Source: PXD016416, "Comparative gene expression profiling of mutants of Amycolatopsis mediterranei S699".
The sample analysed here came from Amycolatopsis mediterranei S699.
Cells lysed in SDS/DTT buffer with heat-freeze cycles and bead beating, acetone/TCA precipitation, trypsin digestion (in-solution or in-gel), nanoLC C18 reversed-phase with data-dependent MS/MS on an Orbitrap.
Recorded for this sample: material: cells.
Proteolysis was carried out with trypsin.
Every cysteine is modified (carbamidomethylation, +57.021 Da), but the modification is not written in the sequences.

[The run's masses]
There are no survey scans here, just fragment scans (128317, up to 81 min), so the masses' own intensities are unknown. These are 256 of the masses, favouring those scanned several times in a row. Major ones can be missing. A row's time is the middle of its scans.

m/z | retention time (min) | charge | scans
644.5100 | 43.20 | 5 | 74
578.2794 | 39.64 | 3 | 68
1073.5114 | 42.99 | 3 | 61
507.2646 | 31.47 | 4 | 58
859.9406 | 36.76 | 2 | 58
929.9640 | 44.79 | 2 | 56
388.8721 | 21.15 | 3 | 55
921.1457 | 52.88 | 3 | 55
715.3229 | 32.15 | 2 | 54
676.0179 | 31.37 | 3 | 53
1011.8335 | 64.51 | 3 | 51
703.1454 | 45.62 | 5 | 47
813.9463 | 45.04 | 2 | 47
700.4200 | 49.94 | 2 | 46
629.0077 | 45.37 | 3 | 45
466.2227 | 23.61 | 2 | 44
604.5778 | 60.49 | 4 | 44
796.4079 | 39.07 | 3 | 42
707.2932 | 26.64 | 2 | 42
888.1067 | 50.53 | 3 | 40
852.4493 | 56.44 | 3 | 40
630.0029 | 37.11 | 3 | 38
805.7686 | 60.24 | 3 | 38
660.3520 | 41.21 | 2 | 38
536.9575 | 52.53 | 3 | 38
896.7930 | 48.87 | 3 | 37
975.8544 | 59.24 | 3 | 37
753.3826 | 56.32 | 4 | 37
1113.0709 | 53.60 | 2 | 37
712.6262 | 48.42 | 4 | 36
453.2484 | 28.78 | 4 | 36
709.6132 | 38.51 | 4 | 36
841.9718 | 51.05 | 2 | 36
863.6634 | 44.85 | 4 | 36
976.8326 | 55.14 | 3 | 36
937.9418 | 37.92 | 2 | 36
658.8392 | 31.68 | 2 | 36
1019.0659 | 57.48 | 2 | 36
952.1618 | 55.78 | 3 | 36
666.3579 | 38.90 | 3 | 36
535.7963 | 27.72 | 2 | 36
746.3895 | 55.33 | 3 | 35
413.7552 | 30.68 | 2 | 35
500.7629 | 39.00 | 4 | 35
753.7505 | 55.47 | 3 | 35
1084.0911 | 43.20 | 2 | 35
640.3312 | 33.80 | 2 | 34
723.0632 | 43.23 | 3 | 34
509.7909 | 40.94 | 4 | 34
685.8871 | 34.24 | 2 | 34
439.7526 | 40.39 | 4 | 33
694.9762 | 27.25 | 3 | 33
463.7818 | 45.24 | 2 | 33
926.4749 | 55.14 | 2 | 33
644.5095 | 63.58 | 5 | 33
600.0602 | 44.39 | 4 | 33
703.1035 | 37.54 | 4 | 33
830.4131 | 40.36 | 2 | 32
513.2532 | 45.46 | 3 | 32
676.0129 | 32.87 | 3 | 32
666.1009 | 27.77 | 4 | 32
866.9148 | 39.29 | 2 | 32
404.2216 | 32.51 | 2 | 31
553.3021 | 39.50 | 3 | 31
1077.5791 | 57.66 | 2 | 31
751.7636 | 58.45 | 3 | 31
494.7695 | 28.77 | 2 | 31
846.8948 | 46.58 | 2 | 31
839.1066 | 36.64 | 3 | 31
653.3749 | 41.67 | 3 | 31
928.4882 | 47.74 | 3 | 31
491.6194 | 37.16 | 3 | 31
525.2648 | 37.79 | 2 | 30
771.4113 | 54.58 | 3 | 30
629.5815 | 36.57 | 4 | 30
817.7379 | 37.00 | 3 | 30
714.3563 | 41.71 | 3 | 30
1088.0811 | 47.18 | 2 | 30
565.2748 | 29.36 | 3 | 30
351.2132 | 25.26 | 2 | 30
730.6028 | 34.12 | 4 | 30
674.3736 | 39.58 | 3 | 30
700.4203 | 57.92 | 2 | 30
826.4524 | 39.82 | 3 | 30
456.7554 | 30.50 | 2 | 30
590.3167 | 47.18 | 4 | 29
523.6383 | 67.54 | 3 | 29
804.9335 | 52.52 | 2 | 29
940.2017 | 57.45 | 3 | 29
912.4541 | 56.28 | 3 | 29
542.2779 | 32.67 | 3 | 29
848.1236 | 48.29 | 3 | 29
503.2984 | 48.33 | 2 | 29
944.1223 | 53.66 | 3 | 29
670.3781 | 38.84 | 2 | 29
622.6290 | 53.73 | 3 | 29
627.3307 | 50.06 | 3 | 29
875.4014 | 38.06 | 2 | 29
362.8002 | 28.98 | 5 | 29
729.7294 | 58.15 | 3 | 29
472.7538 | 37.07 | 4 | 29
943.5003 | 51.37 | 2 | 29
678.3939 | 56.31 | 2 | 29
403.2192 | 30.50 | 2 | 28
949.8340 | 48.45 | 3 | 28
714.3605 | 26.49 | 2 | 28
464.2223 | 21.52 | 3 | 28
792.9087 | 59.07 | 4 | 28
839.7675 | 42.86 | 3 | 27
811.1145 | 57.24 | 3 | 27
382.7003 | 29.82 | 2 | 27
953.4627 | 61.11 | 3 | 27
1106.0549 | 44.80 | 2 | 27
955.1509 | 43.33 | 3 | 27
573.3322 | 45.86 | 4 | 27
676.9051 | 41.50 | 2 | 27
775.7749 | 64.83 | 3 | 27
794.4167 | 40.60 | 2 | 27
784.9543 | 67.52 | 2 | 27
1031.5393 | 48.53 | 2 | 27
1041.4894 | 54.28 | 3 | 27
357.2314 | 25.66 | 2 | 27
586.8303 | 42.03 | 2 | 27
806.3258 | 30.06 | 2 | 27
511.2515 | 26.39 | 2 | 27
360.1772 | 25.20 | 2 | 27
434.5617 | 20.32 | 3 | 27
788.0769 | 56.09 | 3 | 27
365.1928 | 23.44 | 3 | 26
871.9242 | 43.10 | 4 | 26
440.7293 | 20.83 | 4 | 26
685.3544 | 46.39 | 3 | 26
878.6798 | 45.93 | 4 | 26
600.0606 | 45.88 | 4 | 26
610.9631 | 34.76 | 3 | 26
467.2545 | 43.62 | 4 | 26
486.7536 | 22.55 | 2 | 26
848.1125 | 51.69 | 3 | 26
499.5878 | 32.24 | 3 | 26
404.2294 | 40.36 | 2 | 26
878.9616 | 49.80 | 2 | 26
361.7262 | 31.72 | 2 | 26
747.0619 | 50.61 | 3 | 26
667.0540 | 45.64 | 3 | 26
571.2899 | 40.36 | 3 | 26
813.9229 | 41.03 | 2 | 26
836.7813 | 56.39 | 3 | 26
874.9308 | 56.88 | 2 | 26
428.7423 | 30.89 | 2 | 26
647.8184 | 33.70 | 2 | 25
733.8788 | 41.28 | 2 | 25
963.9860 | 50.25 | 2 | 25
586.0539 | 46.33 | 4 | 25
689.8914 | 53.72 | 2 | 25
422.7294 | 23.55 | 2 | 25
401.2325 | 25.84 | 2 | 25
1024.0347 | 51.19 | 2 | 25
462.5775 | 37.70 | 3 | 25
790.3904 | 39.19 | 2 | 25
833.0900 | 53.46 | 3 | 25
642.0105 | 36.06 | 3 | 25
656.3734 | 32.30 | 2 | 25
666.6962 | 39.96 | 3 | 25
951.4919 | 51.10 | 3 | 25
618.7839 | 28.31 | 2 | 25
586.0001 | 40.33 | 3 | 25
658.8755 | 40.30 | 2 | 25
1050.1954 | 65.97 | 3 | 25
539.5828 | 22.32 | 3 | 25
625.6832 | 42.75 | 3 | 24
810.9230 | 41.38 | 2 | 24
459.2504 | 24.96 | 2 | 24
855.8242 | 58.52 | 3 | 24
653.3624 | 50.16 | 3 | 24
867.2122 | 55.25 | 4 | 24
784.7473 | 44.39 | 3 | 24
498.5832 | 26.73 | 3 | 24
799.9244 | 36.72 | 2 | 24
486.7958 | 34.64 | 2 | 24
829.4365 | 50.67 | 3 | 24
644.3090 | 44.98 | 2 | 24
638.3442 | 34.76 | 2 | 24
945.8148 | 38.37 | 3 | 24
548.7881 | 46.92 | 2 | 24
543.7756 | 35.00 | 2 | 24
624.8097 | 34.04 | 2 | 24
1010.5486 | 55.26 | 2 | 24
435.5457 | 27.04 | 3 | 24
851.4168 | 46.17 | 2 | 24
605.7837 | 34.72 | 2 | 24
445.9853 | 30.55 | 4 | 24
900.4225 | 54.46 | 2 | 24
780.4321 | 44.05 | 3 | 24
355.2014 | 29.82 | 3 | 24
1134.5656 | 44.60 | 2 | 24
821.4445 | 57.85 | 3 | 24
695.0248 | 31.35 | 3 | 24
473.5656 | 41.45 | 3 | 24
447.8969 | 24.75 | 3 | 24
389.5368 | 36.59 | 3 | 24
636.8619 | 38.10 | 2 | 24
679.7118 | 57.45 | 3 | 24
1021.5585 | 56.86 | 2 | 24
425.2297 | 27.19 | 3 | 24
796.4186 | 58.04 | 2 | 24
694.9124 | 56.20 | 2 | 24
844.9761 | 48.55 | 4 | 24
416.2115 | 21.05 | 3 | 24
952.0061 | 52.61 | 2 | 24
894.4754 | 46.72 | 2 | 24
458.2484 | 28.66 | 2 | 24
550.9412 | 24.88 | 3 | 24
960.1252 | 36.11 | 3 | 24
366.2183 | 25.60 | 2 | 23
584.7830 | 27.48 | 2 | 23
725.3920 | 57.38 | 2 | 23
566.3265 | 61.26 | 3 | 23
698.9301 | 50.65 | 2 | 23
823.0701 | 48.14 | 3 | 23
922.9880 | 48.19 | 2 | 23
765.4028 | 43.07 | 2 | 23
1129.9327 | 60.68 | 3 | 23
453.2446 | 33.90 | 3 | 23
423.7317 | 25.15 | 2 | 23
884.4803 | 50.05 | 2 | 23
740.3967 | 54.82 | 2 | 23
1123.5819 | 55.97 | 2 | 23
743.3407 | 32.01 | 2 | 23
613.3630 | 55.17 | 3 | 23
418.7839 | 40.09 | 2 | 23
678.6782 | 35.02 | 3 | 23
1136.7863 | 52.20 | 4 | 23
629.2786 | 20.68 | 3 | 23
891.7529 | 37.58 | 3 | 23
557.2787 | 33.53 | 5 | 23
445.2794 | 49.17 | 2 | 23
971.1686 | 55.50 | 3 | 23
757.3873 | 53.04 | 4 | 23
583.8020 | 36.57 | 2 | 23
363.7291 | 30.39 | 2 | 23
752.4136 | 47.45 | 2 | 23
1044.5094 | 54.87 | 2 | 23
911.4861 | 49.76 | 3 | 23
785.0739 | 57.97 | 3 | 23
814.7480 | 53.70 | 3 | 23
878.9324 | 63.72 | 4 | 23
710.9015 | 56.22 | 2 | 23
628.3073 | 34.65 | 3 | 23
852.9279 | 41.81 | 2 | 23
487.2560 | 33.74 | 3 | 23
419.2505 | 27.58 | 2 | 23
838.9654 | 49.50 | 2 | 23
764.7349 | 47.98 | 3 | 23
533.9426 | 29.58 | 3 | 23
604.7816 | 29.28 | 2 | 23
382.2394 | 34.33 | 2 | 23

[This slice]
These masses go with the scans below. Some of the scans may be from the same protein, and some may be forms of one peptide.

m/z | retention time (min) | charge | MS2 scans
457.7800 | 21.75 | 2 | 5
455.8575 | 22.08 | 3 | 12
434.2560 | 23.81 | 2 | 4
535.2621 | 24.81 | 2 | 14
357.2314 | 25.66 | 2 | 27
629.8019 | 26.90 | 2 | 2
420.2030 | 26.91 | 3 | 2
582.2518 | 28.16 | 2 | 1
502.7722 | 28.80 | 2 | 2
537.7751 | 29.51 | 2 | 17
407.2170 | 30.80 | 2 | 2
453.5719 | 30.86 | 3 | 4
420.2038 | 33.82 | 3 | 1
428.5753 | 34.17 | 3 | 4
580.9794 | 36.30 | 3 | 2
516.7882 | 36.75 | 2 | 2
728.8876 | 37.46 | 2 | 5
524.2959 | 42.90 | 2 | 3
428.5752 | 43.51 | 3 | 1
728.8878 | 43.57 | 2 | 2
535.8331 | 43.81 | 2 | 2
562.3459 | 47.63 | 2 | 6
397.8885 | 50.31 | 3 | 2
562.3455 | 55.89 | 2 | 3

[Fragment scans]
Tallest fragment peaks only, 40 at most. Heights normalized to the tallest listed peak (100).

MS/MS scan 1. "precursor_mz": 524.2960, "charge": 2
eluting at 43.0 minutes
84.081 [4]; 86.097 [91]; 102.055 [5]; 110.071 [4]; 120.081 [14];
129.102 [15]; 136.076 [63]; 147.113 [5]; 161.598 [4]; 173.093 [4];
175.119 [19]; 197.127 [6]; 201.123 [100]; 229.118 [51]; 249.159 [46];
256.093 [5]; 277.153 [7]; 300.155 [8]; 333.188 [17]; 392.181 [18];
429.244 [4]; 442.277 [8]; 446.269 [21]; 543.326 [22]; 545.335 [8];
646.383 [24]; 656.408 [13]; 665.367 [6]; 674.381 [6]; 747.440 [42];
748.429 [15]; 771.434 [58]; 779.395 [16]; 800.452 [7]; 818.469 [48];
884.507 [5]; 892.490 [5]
Peak labels: {"Imm-L/I": 86.097, "Imm-Y": 136.076, "y1": 175.119, "internal LD-CO": 201.123, "internal LD": 229.118, "a2": 249.159, "b2": 277.153, "b3": 392.181, "y4": 442.277, "y5": 543.326, "y6": 656.408, "y7": 771.434}
Peptide call: YLDITPLGR - 99%

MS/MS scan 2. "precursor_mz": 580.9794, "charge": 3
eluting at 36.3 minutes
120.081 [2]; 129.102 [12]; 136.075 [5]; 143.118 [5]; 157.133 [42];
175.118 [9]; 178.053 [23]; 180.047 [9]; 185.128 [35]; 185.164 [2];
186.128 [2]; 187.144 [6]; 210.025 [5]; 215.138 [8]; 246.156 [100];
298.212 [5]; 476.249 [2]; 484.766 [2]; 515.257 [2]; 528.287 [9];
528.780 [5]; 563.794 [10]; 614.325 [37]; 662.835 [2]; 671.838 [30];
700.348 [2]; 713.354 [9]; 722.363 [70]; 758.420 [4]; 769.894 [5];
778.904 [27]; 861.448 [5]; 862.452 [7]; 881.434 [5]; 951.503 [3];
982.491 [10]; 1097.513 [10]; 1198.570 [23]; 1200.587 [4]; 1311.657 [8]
Peak labels: {"a2": 157.133, "y1": 175.118, "b2": 185.128, "internal IT-CO": 187.144, "internal IT": 215.138, "y2": 246.156, "b3": 298.212, "y9-NH3++": 476.249, "y9++": 484.766, "y5": 515.257, "y10++": 528.287, "y12++": 614.325, "y13-H2O++": 662.835, "y13++": 671.838, "y14-H2O++": 713.354, "y14++": 722.363, "y15-H2O++": 769.894, "y15++": 778.904, "y9-NH3": 951.503}
Peptide call: ALITDTASPSLRPGDAR - 99%

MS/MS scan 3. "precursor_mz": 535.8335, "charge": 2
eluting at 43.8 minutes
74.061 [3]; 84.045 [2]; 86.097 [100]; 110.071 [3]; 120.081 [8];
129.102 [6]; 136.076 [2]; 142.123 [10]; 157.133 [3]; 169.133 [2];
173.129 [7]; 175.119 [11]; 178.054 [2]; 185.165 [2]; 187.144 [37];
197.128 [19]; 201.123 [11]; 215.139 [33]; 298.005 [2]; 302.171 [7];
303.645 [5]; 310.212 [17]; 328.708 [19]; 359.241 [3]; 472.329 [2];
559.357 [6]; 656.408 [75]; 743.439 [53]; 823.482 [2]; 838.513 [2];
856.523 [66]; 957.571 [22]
Peak labels: {"Imm-T": 74.061, "Imm-L/I": 86.097, "internal LS-CO": 173.129, "y1": 175.119, "a2": 187.144, "b2-H2O": 197.128, "internal LS": 201.123, "b2": 215.139, "internal TLS": 302.171, "b3-H2O": 310.212, "y6++": 328.708, "y3": 359.241, "y4": 472.329, "y5": 559.357, "y6": 656.408, "y7": 743.439, "y8-H2O": 838.513, "y8": 856.523, "y9": 957.571}
Peptide call: ITLSPSLALR - 99%

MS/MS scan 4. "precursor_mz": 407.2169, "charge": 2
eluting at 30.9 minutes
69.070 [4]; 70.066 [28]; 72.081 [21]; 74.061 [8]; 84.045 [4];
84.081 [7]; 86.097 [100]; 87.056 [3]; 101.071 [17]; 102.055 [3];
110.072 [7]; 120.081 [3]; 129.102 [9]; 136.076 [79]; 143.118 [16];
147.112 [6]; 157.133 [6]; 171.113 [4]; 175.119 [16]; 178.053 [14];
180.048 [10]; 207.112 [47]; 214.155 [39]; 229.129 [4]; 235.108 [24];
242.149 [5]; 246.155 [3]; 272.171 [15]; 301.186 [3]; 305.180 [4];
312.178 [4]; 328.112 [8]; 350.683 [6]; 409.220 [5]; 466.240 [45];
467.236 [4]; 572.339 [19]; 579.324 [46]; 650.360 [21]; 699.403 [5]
Peak labels: {"Imm-L/I": 86.097, "Imm-Y": 136.076, "internal IG-CO": 143.118, "internal IG": 171.113, "y1": 175.119, "a2": 207.112, "y2-NH3": 229.129, "b2": 235.108, "internal AIG": 242.149, "y2": 246.155, "y3": 409.220, "y4": 466.240, "y5": 579.324, "y6": 650.360}
Peptide call: YAIGYAR - 99%

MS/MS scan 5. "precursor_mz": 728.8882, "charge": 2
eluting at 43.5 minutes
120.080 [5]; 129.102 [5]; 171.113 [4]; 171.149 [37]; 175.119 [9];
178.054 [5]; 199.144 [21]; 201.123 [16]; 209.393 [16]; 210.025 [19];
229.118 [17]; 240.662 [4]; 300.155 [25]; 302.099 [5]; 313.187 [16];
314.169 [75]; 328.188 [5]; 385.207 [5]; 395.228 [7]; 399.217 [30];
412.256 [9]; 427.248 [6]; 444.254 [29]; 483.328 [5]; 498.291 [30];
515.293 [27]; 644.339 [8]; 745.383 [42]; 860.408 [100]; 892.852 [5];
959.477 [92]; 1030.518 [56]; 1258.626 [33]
Peak labels: {"internal AV": 171.113, "a2": 171.149, "y1": 175.119, "b2": 199.144, "internal DL-CO": 201.123, "internal DL": 229.118, "internal DLA": 300.155, "b3": 314.169, "internal VDL": 328.188, "y4": 444.254, "b5": 498.291, "y5": 515.293, "y6": 644.339, "y7": 745.383, "y8": 860.408, "y9": 959.477, "y10": 1030.518, "y12": 1258.626}
Peptide call: VVDLAVDTEAPATR - 99%

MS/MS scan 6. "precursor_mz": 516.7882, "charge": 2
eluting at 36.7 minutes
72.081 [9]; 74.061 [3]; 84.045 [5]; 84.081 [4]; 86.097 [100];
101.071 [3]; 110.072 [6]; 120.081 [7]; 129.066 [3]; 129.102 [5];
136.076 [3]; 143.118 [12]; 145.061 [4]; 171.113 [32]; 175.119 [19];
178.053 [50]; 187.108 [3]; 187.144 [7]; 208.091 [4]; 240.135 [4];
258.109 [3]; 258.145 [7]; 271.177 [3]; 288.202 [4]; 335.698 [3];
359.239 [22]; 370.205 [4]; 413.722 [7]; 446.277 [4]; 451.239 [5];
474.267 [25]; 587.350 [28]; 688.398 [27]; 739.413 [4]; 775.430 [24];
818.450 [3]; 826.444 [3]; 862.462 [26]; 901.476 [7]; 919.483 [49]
Peak labels: {"Imm-T": 74.061, "Imm-L/I": 86.097, "a2": 143.118, "internal GS": 145.061, "b2": 171.113, "y1": 175.119, "b3-H2O": 240.135, "b3": 258.145, "y2-NH3": 271.177, "y2": 288.202, "y6-H2O++": 335.698, "y3": 359.239, "y9-H2O++": 451.239, "y4": 474.267, "y5": 587.350, "y6": 688.398, "y7": 775.430, "y8": 862.462, "y9-H2O": 901.476, "y9": 919.483}
Peptide call: LGSSTLDALR - 99%

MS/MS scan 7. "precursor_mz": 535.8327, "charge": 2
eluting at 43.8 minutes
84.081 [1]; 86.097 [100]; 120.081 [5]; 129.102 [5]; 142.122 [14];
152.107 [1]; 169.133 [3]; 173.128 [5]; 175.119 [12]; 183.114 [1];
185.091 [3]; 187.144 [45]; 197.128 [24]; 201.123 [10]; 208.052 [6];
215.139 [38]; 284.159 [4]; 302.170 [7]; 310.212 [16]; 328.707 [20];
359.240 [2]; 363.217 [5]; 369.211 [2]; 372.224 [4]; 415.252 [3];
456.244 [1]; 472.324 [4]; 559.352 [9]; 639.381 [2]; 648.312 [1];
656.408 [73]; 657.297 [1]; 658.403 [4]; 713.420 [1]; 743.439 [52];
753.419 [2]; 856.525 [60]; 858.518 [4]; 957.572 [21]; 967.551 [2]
The same precursor as scan 3 and at about the same time. Recurring here: scan 3's y3, y4, y5, y6, y6++, y7, y8 and y9.
Peak labels: {"Imm-L/I": 86.097, "internal LS-CO": 173.128, "y1": 175.119, "internal LS-H2O": 183.114, "internal SP": 185.091, "a2": 187.144, "b2-H2O": 197.128, "internal LS": 201.123, "b2": 215.139, "internal TLS-H2O": 284.159, "internal TLS": 302.170, "b3-H2O": 310.212, "y6++": 328.707, "y3": 359.240, "y7-H2O++": 363.217, "internal PSLA": 369.211, "y7++": 372.224, "b4": 415.252, "y4": 472.324, "y5": 559.352, "y6-NH3": 639.381, "y6": 656.408, "y7": 743.439, "y8": 856.525, "y9": 957.572}
Peptide call: ITLSPSLALR - 99%

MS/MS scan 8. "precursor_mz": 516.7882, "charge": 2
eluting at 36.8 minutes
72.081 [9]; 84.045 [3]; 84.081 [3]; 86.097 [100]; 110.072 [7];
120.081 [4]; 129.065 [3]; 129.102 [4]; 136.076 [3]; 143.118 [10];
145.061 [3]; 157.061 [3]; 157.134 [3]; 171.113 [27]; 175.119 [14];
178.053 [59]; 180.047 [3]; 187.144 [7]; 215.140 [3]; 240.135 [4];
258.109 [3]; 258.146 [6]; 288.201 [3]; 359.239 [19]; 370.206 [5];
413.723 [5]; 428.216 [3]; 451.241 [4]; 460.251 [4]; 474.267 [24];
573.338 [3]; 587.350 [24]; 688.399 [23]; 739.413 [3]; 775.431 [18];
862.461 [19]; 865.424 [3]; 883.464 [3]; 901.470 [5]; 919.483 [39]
Same precursor as scan 6 and at about the same time. Shared peaks include scan 6's y2, y3, y4, y5, y6, y7, y8 and y9.
Peak labels: {"Imm-L/I": 86.097, "a2": 143.118, "internal GS": 145.061, "b2": 171.113, "y1": 175.119, "internal TL-CO": 187.144, "internal TL": 215.140, "b3-H2O": 240.135, "b3": 258.146, "y2": 288.201, "y3": 359.239, "b5-H2O": 428.216, "y9-H2O++": 451.241, "y4": 474.267, "y5": 587.350, "y6": 688.399, "y7": 775.431, "y8": 862.461, "y9-H2O": 901.470, "y9": 919.483}
Peptide call: LGSSTLDALR - 99%

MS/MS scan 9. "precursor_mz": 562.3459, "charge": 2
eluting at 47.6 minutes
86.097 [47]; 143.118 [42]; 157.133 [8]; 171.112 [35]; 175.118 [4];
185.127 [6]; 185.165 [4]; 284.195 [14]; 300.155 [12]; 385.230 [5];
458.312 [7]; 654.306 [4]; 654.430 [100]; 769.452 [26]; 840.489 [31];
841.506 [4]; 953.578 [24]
Peak labels: {"Imm-L/I": 86.097, "a2": 143.118, "internal LA-CO": 157.133, "b2": 171.112, "y1": 175.118, "internal LA": 185.127, "b3": 284.195, "internal LAD": 300.155, "y7++": 385.230, "y4": 458.312, "y6": 654.430, "y7": 769.452, "y8": 840.489, "y9": 953.578}
Peptide call: AVLADPVGLLR - 99%

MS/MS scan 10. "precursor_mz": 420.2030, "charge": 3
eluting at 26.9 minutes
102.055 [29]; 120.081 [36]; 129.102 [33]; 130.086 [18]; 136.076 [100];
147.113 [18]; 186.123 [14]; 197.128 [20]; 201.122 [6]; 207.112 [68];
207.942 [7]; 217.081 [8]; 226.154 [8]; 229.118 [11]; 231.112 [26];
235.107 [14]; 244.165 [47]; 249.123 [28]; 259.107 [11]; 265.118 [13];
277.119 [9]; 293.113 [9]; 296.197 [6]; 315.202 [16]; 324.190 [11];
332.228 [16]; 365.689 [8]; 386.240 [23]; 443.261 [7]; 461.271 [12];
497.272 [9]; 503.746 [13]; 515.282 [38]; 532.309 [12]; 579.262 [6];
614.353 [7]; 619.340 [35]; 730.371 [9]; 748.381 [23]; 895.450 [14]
Peak labels: {"Imm-E": 102.055, "Imm-F": 120.081, "y1-H2O": 129.102, "y1-NH3": 130.086, "Imm-Y": 136.076, "y1": 147.113, "internal GK": 186.123, "a2": 207.112, "internal ES": 217.081, "b2": 235.107, "internal EF-CO": 249.123, "internal EF-H2O": 259.107, "internal YE-CO": 265.118, "internal EF": 277.119, "internal YE": 293.113, "y3-NH3": 315.202, "y3": 332.228, "y7-H2O++": 365.689, "y4-H2O": 443.261, "y4": 461.271, "y9-H2O++": 503.746, "y5-NH3": 515.282, "y5": 532.309, "y6": 619.340, "y7-H2O": 730.371, "y7": 748.381, "y8": 895.450}
Peptide call: AYEFESAEGKK - 99%

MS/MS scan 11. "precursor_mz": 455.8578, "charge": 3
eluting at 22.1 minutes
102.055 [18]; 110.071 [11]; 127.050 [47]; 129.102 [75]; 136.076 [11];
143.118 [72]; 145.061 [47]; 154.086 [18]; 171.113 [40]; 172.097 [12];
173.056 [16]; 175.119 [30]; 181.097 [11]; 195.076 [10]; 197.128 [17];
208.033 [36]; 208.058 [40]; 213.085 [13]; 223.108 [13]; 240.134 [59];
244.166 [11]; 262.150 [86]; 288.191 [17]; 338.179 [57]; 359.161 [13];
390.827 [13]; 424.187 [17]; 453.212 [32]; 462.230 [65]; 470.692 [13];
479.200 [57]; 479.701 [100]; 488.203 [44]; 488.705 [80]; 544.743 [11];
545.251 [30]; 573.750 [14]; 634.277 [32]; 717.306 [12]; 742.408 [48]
Peak labels: none made
Peptide call: no confident match

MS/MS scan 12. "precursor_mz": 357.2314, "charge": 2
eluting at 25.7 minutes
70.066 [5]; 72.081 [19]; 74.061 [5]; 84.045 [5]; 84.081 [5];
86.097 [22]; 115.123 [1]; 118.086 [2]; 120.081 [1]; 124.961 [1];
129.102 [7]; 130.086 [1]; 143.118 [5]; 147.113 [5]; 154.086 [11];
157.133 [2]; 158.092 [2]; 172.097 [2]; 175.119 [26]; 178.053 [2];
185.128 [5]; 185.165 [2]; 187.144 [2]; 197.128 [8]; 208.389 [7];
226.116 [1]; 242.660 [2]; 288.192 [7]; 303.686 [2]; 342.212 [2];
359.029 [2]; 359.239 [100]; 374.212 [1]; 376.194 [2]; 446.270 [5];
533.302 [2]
Peak labels: none made
Peptide call: unassigned

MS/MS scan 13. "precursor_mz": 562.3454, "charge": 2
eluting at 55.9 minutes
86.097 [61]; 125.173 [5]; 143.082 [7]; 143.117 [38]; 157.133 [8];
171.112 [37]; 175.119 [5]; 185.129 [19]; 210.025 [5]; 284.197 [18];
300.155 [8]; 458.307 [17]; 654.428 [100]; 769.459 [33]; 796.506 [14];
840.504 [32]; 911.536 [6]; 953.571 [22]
Same precursor as scan 9, but 8 min later. The peaks in common include scan 9's b2, b3, y1, y4, y6, y7, y8 and y9.
Peak labels: {"Imm-L/I": 86.097, "a2": 143.117, "internal LA-CO": 157.133, "b2": 171.112, "y1": 175.119, "internal LA": 185.129, "b3": 284.197, "internal LAD": 300.155, "y4": 458.307, "y6": 654.428, "y7": 769.459, "y8": 840.504, "y9": 953.571}
Peptide call: AVLADPVGLLR - 99%

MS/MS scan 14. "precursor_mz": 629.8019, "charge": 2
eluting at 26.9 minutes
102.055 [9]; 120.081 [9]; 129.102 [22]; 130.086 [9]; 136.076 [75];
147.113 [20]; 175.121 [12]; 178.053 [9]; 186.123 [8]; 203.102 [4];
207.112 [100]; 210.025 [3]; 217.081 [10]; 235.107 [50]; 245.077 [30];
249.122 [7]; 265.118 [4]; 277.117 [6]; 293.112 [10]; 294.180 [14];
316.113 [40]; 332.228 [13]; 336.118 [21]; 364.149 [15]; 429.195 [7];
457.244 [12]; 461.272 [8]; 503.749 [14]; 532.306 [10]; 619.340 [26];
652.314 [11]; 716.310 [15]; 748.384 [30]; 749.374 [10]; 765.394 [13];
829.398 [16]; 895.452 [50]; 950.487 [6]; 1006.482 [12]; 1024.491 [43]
The same neutral mass as scan 10, at another charge and at about the same time. Shared peaks include scan 10's b2, y1, y3, y4, y5, y6, y7 and y8.
Peak labels: {"Imm-E": 102.055, "Imm-F": 120.081, "y1-H2O": 129.102, "y1-NH3": 130.086, "Imm-Y": 136.076, "y1": 147.113, "internal GK": 186.123, "a2": 207.112, "internal ES": 217.081, "b2": 235.107, "internal EF-CO": 249.122, "internal YE-CO": 265.118, "internal EF": 277.117, "internal YE": 293.112, "y3": 332.228, "b3": 364.149, "y4": 461.272, "y9-H2O++": 503.749, "y5": 532.306, "y6": 619.340, "y7": 748.384, "y8": 895.452, "y9-H2O": 1006.482, "y9": 1024.491}
Peptide call: AYEFESAEGKK - 99%

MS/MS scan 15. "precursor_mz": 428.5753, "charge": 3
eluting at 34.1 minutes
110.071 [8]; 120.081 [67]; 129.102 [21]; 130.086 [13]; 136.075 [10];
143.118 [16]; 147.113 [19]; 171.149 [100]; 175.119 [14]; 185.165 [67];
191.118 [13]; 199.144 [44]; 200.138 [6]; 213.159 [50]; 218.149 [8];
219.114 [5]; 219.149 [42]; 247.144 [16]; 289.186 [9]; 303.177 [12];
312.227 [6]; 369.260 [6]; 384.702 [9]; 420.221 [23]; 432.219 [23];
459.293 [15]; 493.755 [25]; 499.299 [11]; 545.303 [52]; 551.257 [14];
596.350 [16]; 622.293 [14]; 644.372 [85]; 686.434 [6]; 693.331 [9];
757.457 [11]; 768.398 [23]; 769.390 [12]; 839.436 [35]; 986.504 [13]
Peak labels: {"Imm-H": 110.071, "Imm-F": 120.081, "y1-H2O": 129.102, "y1-NH3": 130.086, "y1": 147.113, "a2": 171.149, "internal FA-CO": 191.118, "b2": 199.144, "y2-H2O": 200.138, "y2": 218.149, "internal FA": 219.114, "internal VF-CO": 219.149, "internal VF": 247.144, "y3": 289.186, "y8++": 384.702, "y9++": 420.221, "y5": 459.293, "y10++": 493.755, "y6": 596.350, "y8": 768.398, "y9": 839.436, "y10": 986.504}
Peptide call: VVVFAGDHGIAAK - 99%

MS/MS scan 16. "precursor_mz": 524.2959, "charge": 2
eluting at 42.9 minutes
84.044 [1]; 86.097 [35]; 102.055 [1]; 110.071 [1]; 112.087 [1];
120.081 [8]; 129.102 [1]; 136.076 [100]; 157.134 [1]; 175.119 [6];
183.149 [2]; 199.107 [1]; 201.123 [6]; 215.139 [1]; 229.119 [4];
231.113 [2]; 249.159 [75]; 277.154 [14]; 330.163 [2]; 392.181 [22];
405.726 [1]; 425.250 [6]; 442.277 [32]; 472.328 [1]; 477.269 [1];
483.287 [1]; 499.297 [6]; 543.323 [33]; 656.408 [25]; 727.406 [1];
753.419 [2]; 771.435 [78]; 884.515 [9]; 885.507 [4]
The same precursor as scan 1 and at about the same time. The peaks in common include scan 1's b2, b3, y1, y4, y5, y6 and y7.
Peak labels: {"Imm-L/I": 86.097, "Imm-R-NH3": 112.087, "Imm-Y": 136.076, "y1": 175.119, "internal TP": 199.107, "internal LD-CO": 201.123, "internal IT": 215.139, "internal LD": 229.119, "a2": 249.159, "b2": 277.154, "internal DIT": 330.163, "b3": 392.181, "y4-NH3": 425.250, "y4": 442.277, "y5": 543.323, "y6": 656.408, "y7-H2O": 753.419, "y7": 771.435, "y8": 884.515}
Peptide call: YLDITPLGR - 99%

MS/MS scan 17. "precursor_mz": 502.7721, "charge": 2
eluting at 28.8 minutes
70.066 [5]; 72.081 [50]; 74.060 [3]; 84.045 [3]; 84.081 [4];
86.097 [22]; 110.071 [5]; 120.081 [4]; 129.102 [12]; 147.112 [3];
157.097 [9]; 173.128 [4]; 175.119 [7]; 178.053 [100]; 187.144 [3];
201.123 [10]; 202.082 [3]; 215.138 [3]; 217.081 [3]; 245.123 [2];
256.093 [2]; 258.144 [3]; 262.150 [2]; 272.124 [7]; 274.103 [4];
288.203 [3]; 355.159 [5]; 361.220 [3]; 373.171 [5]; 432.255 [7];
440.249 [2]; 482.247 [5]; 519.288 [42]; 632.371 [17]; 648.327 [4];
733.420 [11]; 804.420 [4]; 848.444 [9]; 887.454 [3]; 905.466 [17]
Peak labels: {"Imm-V": 72.081, "Imm-T": 74.060, "Imm-L/I": 86.097, "a2": 129.102, "b2": 157.097, "internal IS-CO": 173.128, "y1": 175.119, "internal TI-CO": 187.144, "internal IS": 201.123, "internal TI": 215.138, "internal DT": 217.081, "y2-NH3": 245.123, "internal GDT-H2O": 256.093, "internal SAV": 258.144, "y2": 262.150, "b3": 272.124, "internal GDT": 274.103, "b4-H2O": 355.159, "y3": 361.220, "b4": 373.171, "y4": 432.255, "y5": 519.288, "y6": 632.371, "y7": 733.420, "y8": 848.444, "y9-H2O": 887.454, "y9": 905.466}
Peptide call: VGDTISAVSR - 99%

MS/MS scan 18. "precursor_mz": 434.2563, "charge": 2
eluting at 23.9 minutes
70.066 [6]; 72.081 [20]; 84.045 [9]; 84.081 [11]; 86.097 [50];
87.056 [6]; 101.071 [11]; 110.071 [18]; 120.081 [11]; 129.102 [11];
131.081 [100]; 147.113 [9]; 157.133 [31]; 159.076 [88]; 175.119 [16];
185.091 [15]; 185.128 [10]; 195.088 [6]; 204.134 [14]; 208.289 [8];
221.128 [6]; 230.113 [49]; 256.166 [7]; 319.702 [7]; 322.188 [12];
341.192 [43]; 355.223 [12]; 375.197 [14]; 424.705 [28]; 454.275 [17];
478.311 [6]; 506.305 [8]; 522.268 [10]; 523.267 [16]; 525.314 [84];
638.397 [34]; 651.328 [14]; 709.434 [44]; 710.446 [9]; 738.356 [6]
Peak labels: {"Imm-K-NH3": 84.081, "Imm-L/I": 86.097, "Imm-H": 110.071, "y1-H2O": 129.102, "a2": 131.081, "y1": 147.113, "internal AI-CO": 157.133, "b2": 159.076, "internal AI": 185.128, "internal HG": 195.088, "y2": 204.134, "b3": 230.113, "internal AAI": 256.166, "y6++": 319.702, "internal ALH": 322.188, "y3": 341.192, "y7++": 355.223, "y4": 454.275, "y5": 525.314, "y6": 638.397, "y7": 709.434}
Peptide call: SAAIALHGK - 99%

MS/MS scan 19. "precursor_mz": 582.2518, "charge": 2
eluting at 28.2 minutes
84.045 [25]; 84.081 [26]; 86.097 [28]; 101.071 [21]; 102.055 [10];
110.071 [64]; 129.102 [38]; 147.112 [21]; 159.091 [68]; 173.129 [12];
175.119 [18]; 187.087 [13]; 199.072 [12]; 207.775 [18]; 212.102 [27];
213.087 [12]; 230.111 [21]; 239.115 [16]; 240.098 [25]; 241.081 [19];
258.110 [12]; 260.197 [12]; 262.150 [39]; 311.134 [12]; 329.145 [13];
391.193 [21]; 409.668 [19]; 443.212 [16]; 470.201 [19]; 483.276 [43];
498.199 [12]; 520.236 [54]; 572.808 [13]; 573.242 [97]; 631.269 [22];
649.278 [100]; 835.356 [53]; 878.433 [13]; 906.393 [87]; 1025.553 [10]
Peak labels: {"Imm-E-H2O": 84.045, "a1": 101.071, "Imm-E": 102.055, "Imm-W": 159.091, "y1": 175.119, "a2": 230.111, "b2-H2O": 240.098, "b2-NH3": 241.081, "b2": 258.110, "y2": 262.150, "b3-H2O": 311.134, "b3": 329.145, "y3": 391.193, "y6-NH3++": 409.668, "b4-NH3": 498.199, "y4": 520.236, "p-H2O++": 573.242, "y5-H2O": 631.269, "y5": 649.278, "y6": 835.356, "y7": 906.393}
Peptide call: QEAWEEESR - 99%

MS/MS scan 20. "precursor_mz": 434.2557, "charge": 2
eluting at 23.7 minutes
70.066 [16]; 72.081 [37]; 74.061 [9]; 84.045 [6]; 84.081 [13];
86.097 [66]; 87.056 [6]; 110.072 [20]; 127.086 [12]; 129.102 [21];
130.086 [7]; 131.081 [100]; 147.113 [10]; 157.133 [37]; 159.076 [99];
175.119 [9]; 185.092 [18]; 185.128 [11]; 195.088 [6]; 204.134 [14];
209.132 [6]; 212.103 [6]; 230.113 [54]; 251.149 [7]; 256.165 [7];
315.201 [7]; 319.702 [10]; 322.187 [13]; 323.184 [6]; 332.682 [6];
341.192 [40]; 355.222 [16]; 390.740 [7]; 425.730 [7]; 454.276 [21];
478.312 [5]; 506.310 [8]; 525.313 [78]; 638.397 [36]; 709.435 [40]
Same precursor as scan 18 and at about the same time. Recurring here: that scan's y2, y3, y4, y5, y6, y6++, y7 and y7++.
Peak labels: {"Imm-K-NH3": 84.081, "Imm-L/I": 86.097, "Imm-H": 110.072, "y1-H2O": 129.102, "y1-NH3": 130.086, "a2": 131.081, "y1": 147.113, "internal AI-CO": 157.133, "b2": 159.076, "internal AI": 185.128, "internal HG": 195.088, "y2": 204.134, "b3-H2O": 212.103, "b3": 230.113, "internal LH": 251.149, "internal AAI": 256.165, "y6++": 319.702, "internal ALH": 322.187, "y3-H2O": 323.184, "y3": 341.192, "y7++": 355.222, "y8++": 390.740, "y4": 454.276, "y5": 525.313, "y6": 638.397, "y7": 709.435}
Peptide call: SAAIALHGK - 99%

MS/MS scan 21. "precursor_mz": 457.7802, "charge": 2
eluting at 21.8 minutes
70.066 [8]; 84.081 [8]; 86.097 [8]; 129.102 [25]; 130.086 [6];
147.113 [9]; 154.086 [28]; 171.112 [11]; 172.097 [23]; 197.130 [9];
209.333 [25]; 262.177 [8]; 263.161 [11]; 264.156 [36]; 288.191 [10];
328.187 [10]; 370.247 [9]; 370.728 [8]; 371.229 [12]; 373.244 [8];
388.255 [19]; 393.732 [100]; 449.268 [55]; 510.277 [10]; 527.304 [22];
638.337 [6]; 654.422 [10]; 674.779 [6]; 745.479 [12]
Peak labels: {"Imm-K-NH3": 84.081, "Imm-L/I": 86.097, "y1-H2O": 129.102, "y1-NH3": 130.086, "y1": 147.113, "b4++": 264.156, "b5++": 328.187, "y3-H2O": 370.247, "y6-H2O++": 370.728, "y3-NH3": 371.229, "y3": 388.255, "p-NH3++": 449.268, "b4-NH3": 510.277, "b4": 527.304, "b5-NH3": 638.337}
Peptide call: RRVDQLK - 50%

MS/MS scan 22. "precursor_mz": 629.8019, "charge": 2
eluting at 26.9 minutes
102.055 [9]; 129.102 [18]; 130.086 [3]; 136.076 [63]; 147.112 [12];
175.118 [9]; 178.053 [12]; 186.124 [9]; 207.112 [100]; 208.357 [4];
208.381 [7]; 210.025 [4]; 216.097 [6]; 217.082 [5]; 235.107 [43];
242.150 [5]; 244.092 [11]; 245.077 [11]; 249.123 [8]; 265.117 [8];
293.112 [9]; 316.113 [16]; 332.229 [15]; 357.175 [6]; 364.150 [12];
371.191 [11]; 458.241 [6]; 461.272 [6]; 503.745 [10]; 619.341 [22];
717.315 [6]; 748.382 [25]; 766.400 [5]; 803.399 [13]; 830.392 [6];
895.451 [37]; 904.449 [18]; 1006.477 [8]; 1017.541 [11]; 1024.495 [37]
Same precursor as scan 14 and at about the same time. Recurring here: scan 14's b3, y1, y3, y4, y6, y7, y8 and y9.
Peak labels: {"Imm-E": 102.055, "y1-H2O": 129.102, "y1-NH3": 130.086, "Imm-Y": 136.076, "y1": 147.112, "internal GK": 186.124, "a2": 207.112, "internal ES": 217.082, "b2": 235.107, "internal YE-CO": 265.117, "internal YE": 293.112, "y3": 332.229, "b3": 364.150, "y4": 461.272, "y9-H2O++": 503.745, "y6": 619.341, "y7": 748.382, "y8": 895.451, "y9-H2O": 1006.477, "y9": 1024.495}
Peptide call: AYEFESAEGKK - 99%

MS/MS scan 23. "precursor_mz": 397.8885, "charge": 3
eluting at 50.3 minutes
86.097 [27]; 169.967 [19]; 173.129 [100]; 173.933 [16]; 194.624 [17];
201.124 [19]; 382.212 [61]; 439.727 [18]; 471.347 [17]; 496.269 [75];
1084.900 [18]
Peak labels: {"Imm-L/I": 86.097, "a2": 173.129, "y3++": 194.624, "b2": 201.124, "y6++": 382.212, "y7++": 439.727, "y8++": 496.269}
Peptide call: SLLDLFDGRR - 90%

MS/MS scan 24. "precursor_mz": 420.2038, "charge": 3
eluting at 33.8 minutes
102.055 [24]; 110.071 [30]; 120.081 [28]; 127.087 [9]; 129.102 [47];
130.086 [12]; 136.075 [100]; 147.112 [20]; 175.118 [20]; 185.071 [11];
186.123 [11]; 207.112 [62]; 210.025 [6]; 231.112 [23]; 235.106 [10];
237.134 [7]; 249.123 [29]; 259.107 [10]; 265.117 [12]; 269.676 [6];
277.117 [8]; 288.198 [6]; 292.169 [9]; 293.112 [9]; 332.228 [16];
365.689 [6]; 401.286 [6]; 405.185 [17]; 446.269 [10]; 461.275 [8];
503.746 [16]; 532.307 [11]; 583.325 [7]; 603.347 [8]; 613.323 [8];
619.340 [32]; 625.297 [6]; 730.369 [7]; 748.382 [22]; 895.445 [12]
The same neutral mass as scan 14, in a different charge state, but 7 min later. Shared peaks include that scan's b2, y1, y3, y4, y5, y6, y7 and y8.
Peak labels: {"Imm-E": 102.055, "Imm-F": 120.081, "y1-H2O": 129.102, "y1-NH3": 130.086, "Imm-Y": 136.075, "y1": 147.112, "internal GK": 186.123, "a2": 207.112, "b2": 235.106, "internal EF-CO": 249.123, "internal EF-H2O": 259.107, "internal YE-CO": 265.117, "internal EF": 277.117, "internal YE": 293.112, "y3": 332.228, "y7-H2O++": 365.689, "y4": 461.275, "y9-H2O++": 503.746, "y5": 532.307, "y6": 619.340, "y7-H2O": 730.369, "y7": 748.382, "y8": 895.445}
Peptide call: AYEFESAEGKK - 99%

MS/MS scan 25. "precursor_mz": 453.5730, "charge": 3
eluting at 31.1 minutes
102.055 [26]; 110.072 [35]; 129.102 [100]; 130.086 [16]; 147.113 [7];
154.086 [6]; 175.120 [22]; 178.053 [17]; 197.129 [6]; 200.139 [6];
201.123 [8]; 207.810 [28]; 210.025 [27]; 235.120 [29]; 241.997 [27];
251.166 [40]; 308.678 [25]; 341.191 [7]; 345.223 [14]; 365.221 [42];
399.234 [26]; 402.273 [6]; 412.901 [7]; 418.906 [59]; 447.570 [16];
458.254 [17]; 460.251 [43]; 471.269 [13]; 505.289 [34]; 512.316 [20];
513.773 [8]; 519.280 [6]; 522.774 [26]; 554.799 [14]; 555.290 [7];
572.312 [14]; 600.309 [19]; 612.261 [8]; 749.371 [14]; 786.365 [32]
Peak labels: none made
Peptide call: unidentified

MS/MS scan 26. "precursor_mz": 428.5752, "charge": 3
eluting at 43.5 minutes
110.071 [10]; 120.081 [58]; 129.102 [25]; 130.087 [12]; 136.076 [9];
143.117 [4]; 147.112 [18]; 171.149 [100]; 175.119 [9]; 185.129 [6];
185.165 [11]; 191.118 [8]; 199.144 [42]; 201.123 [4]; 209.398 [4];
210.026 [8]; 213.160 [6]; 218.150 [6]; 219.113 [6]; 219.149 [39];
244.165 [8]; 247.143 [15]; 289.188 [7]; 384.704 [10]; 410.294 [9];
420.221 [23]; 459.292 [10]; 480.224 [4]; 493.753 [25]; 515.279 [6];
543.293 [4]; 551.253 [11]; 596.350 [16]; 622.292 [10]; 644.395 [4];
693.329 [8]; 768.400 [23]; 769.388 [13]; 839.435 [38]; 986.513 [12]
The same precursor as scan 15, but 9 min later. The peaks in common include scan 15's y5, y6, y8, y8++, y9, y9++, y10 and y10++.
Peak labels: {"Imm-H": 110.071, "Imm-F": 120.081, "y1-H2O": 129.102, "y1-NH3": 130.087, "y1": 147.112, "a2": 171.149, "internal IA": 185.129, "internal FA-CO": 191.118, "b2": 199.144, "y2-NH3": 201.123, "y2": 218.150, "internal FA": 219.113, "internal VF-CO": 219.149, "internal VF": 247.143, "y3": 289.188, "y8++": 384.704, "y9++": 420.221, "y5": 459.292, "y10++": 493.753, "y11++": 543.293, "y6": 596.350, "y8": 768.400, "y9": 839.435, "y10": 986.513}
Peptide call: VVVFAGDHGIAAK - 99%

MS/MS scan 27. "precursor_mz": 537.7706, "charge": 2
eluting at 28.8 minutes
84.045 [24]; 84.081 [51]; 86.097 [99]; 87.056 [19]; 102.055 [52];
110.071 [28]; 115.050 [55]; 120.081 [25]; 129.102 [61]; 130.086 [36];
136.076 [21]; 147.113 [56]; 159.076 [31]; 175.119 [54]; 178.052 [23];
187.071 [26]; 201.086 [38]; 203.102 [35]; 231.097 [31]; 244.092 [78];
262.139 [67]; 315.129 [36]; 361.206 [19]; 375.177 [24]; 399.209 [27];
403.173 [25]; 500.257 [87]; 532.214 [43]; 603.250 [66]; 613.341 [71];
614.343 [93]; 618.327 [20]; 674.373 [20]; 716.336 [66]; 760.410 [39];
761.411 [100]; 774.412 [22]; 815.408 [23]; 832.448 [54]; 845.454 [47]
Peak labels: {"Imm-E-H2O": 84.045, "Imm-L/I": 86.097, "a2": 87.056, "Imm-E": 102.055, "Imm-H": 110.071, "b2": 115.050, "Imm-F": 120.081, "y1": 175.119, "b3": 244.092, "b4": 315.129, "y3": 399.209, "y4": 500.257, "y5": 613.341, "y6": 760.410}
Peptide call: GGEAFLTSHR - 99%

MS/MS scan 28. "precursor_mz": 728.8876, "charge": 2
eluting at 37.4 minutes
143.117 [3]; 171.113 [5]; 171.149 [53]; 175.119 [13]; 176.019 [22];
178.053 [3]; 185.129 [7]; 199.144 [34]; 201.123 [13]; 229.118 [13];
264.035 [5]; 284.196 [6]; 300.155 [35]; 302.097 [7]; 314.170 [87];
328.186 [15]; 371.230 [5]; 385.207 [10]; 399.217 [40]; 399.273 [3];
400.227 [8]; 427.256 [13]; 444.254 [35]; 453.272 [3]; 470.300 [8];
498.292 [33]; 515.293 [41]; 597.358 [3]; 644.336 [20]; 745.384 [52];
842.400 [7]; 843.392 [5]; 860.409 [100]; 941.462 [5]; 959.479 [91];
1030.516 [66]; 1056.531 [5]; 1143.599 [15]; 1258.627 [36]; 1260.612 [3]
The same precursor as scan 5, but 6 min earlier. The peaks in common include that scan's y4, y5, y6, y7, y8, y9, y10 and y12.
Peak labels: {"internal AV-CO": 143.117, "internal AV": 171.113, "a2": 171.149, "y1": 175.119, "internal LA": 185.129, "b2": 199.144, "internal DL-CO": 201.123, "internal DL": 229.118, "internal LAV": 284.196, "internal DLA": 300.155, "b3": 314.170, "internal VDL": 328.186, "b4": 427.256, "y4": 444.254, "a5": 470.300, "b5": 498.292, "y5": 515.293, "b6": 597.358, "y6": 644.336, "y7": 745.384, "y8-H2O": 842.400, "y8-NH3": 843.392, "y8": 860.409, "y9-H2O": 941.462, "y9": 959.479, "y10": 1030.516, "y11": 1143.599, "y12": 1258.627}
Peptide call: VVDLAVDTEAPATR - 99%

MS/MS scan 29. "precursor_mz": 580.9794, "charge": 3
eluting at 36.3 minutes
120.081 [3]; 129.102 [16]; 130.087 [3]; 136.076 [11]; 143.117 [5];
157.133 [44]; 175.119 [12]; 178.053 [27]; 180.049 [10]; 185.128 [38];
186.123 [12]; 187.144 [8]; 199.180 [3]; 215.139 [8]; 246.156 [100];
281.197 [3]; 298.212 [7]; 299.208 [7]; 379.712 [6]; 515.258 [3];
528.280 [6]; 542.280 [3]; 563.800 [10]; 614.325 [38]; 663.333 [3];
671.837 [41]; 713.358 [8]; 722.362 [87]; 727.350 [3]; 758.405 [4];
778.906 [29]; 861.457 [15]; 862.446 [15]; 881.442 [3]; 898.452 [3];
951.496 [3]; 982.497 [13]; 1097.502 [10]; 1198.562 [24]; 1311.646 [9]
The same precursor as scan 2 and at about the same time. Shared peaks include scan 2's y1, y2, y5, y10++, y12++, y13++, y14++ and y15++.
Peak labels: {"a2": 157.133, "y1": 175.119, "b2": 185.128, "internal IT-CO": 187.144, "internal IT": 215.139, "y2": 246.156, "b3": 298.212, "y5": 515.258, "y10++": 528.280, "y11++": 563.800, "y12++": 614.325, "y13++": 671.837, "y14-H2O++": 713.358, "y14++": 722.362, "y15++": 778.906, "y9-NH3": 951.496}
Peptide call: ALITDTASPSLRPGDAR - 99%

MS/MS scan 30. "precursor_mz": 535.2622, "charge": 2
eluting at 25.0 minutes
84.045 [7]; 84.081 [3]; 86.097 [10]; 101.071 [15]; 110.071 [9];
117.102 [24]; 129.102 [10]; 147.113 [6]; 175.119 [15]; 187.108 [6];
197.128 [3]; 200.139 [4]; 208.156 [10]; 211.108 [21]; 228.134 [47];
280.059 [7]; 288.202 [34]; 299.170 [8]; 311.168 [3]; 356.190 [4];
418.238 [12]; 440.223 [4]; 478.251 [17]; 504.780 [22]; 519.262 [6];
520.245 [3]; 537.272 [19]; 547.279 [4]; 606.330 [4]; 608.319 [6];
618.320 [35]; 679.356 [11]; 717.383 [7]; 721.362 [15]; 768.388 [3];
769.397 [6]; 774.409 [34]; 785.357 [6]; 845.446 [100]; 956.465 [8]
Peak labels: none made
Peptide call: no reliable match

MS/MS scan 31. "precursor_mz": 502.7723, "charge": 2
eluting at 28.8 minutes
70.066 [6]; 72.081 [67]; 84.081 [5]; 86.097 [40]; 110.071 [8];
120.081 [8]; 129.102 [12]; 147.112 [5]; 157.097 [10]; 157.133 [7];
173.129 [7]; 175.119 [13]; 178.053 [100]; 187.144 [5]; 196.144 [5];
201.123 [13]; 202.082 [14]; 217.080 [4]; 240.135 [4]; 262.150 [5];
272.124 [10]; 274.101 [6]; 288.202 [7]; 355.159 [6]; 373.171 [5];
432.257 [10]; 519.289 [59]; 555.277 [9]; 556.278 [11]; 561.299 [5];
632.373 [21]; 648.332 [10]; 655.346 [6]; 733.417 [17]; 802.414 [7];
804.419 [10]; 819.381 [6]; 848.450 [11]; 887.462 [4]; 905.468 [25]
The same precursor as scan 17 and at about the same time. Shared peaks include that scan's y1, y2, y4, y5, y6, y7, y8 and y9.
Peak labels: {"Imm-V": 72.081, "Imm-L/I": 86.097, "a2": 129.102, "b2": 157.097, "internal IS-CO": 173.129, "y1": 175.119, "internal IS": 201.123, "internal DT": 217.080, "y2": 262.150, "b3": 272.124, "internal GDT": 274.101, "b4-H2O": 355.159, "b4": 373.171, "y4": 432.257, "y5": 519.289, "b6-H2O": 555.277, "y6": 632.373, "y7": 733.417, "y8": 848.450, "y9-H2O": 887.462, "y9": 905.468}
Peptide call: VGDTISAVSR - 99%

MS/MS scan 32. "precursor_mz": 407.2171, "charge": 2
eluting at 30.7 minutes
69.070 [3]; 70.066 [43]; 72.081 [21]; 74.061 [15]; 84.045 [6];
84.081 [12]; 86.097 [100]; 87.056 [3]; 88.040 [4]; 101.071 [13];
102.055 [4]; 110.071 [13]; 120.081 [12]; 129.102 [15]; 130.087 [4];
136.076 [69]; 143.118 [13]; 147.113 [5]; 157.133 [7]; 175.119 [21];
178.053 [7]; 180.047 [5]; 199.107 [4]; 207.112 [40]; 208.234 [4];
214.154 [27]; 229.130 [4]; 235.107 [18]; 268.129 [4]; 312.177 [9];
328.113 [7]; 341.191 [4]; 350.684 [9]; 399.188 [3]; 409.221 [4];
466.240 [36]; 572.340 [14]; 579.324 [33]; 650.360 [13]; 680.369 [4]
The same precursor as scan 4 and at about the same time. Shared peaks include that scan's b2, y1, y3, y4, y5 and y6.
Peak labels: {"Imm-L/I": 86.097, "Imm-Y": 136.076, "y1": 175.119, "a2": 207.112, "y2-NH3": 229.130, "b2": 235.107, "y3": 409.221, "y4": 466.240, "y5": 579.324, "y6": 650.360}
Peptide call: YAIGYAR - 99%

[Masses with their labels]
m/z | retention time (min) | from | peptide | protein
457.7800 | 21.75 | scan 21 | RRVDQLK (only a guess) | KRT1 of Homo sapiens (or a close relative), a contaminant, if the peptide is right
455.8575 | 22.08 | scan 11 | no label | -
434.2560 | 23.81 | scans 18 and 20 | SAAIALHGK | cobT
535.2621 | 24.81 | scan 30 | no label | -
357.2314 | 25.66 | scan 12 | no label | -
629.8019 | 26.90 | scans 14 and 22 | AYEFESAEGKK | DUF899 domain-containing protein (A0A9R0NUP4)
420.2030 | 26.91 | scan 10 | AYEFESAEGKK | DUF899 domain-containing protein (A0A9R0NUP4)
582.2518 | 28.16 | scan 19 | QEAWEEESR | DUF899 domain-containing protein (A0A9R0NUP4)
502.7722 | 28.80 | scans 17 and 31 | VGDTISAVSR | Gamma-glutamyltransferase (A0A9R0NQ80)
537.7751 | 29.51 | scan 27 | GGEAFLTSHR | DUF899 domain-containing protein (A0A9R0NUP4)
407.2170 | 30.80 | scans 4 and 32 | YAIGYAR | Gamma-glutamyltransferase (A0A9R0NQ80)
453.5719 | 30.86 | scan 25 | no label | -
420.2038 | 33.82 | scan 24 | AYEFESAEGKK | DUF899 domain-containing protein (A0A9R0NUP4)
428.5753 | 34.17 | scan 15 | VVVFAGDHGIAAK | cobT
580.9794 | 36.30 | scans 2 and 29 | ALITDTASPSLRPGDAR | Gamma-glutamyltransferase (A0A9R0NQ80)
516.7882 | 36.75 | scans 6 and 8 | LGSSTLDALR | Gamma-glutamyltransferase (A0A9R0NQ80)
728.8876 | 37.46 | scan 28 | VVDLAVDTEAPATR | cobT
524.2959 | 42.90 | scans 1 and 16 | YLDITPLGR | DUF899 domain-containing protein (A0A9R0NUP4)
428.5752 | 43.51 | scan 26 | VVVFAGDHGIAAK | cobT
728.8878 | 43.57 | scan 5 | VVDLAVDTEAPATR | cobT
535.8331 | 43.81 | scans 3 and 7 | ITLSPSLALR | Gamma-glutamyltransferase (A0A9R0NQ80)
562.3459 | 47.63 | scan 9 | AVLADPVGLLR | cobT
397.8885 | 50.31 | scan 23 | SLLDLFDGRR | DUF899 domain-containing protein (A0A9R0NUP4)
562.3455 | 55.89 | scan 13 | AVLADPVGLLR | cobT

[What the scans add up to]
- Scans 1, 10, 14, 16, 19, 22, 23, 24 and 27: 5 peptides of DUF899 domain-containing protein (RAM_12685, A0A9R0NUP4). These scans cover residues 50-70 and 174-201 of its 216 residues.
- Scans 2, 3, 4, 6, 7, 8, 17, 29, 31 and 32: 5 peptides of Gamma-glutamyltransferase (RAM_00535, A0A9R0NQ80). These scans cover residues 272-278, 287-296, 484-500, 597-606 and 674-683 of its 726 residues.
- Scans 5, 9, 13, 15, 18, 20, 26 and 28: 4 peptides of Nicotinate-nucleotide--dimethylbenzimidazole phosphoribosyltransferase (cobT, A0A9R0NU94). These scans cover residues 20-28, 63-75, 112-125 and 228-238 of its 358 residues.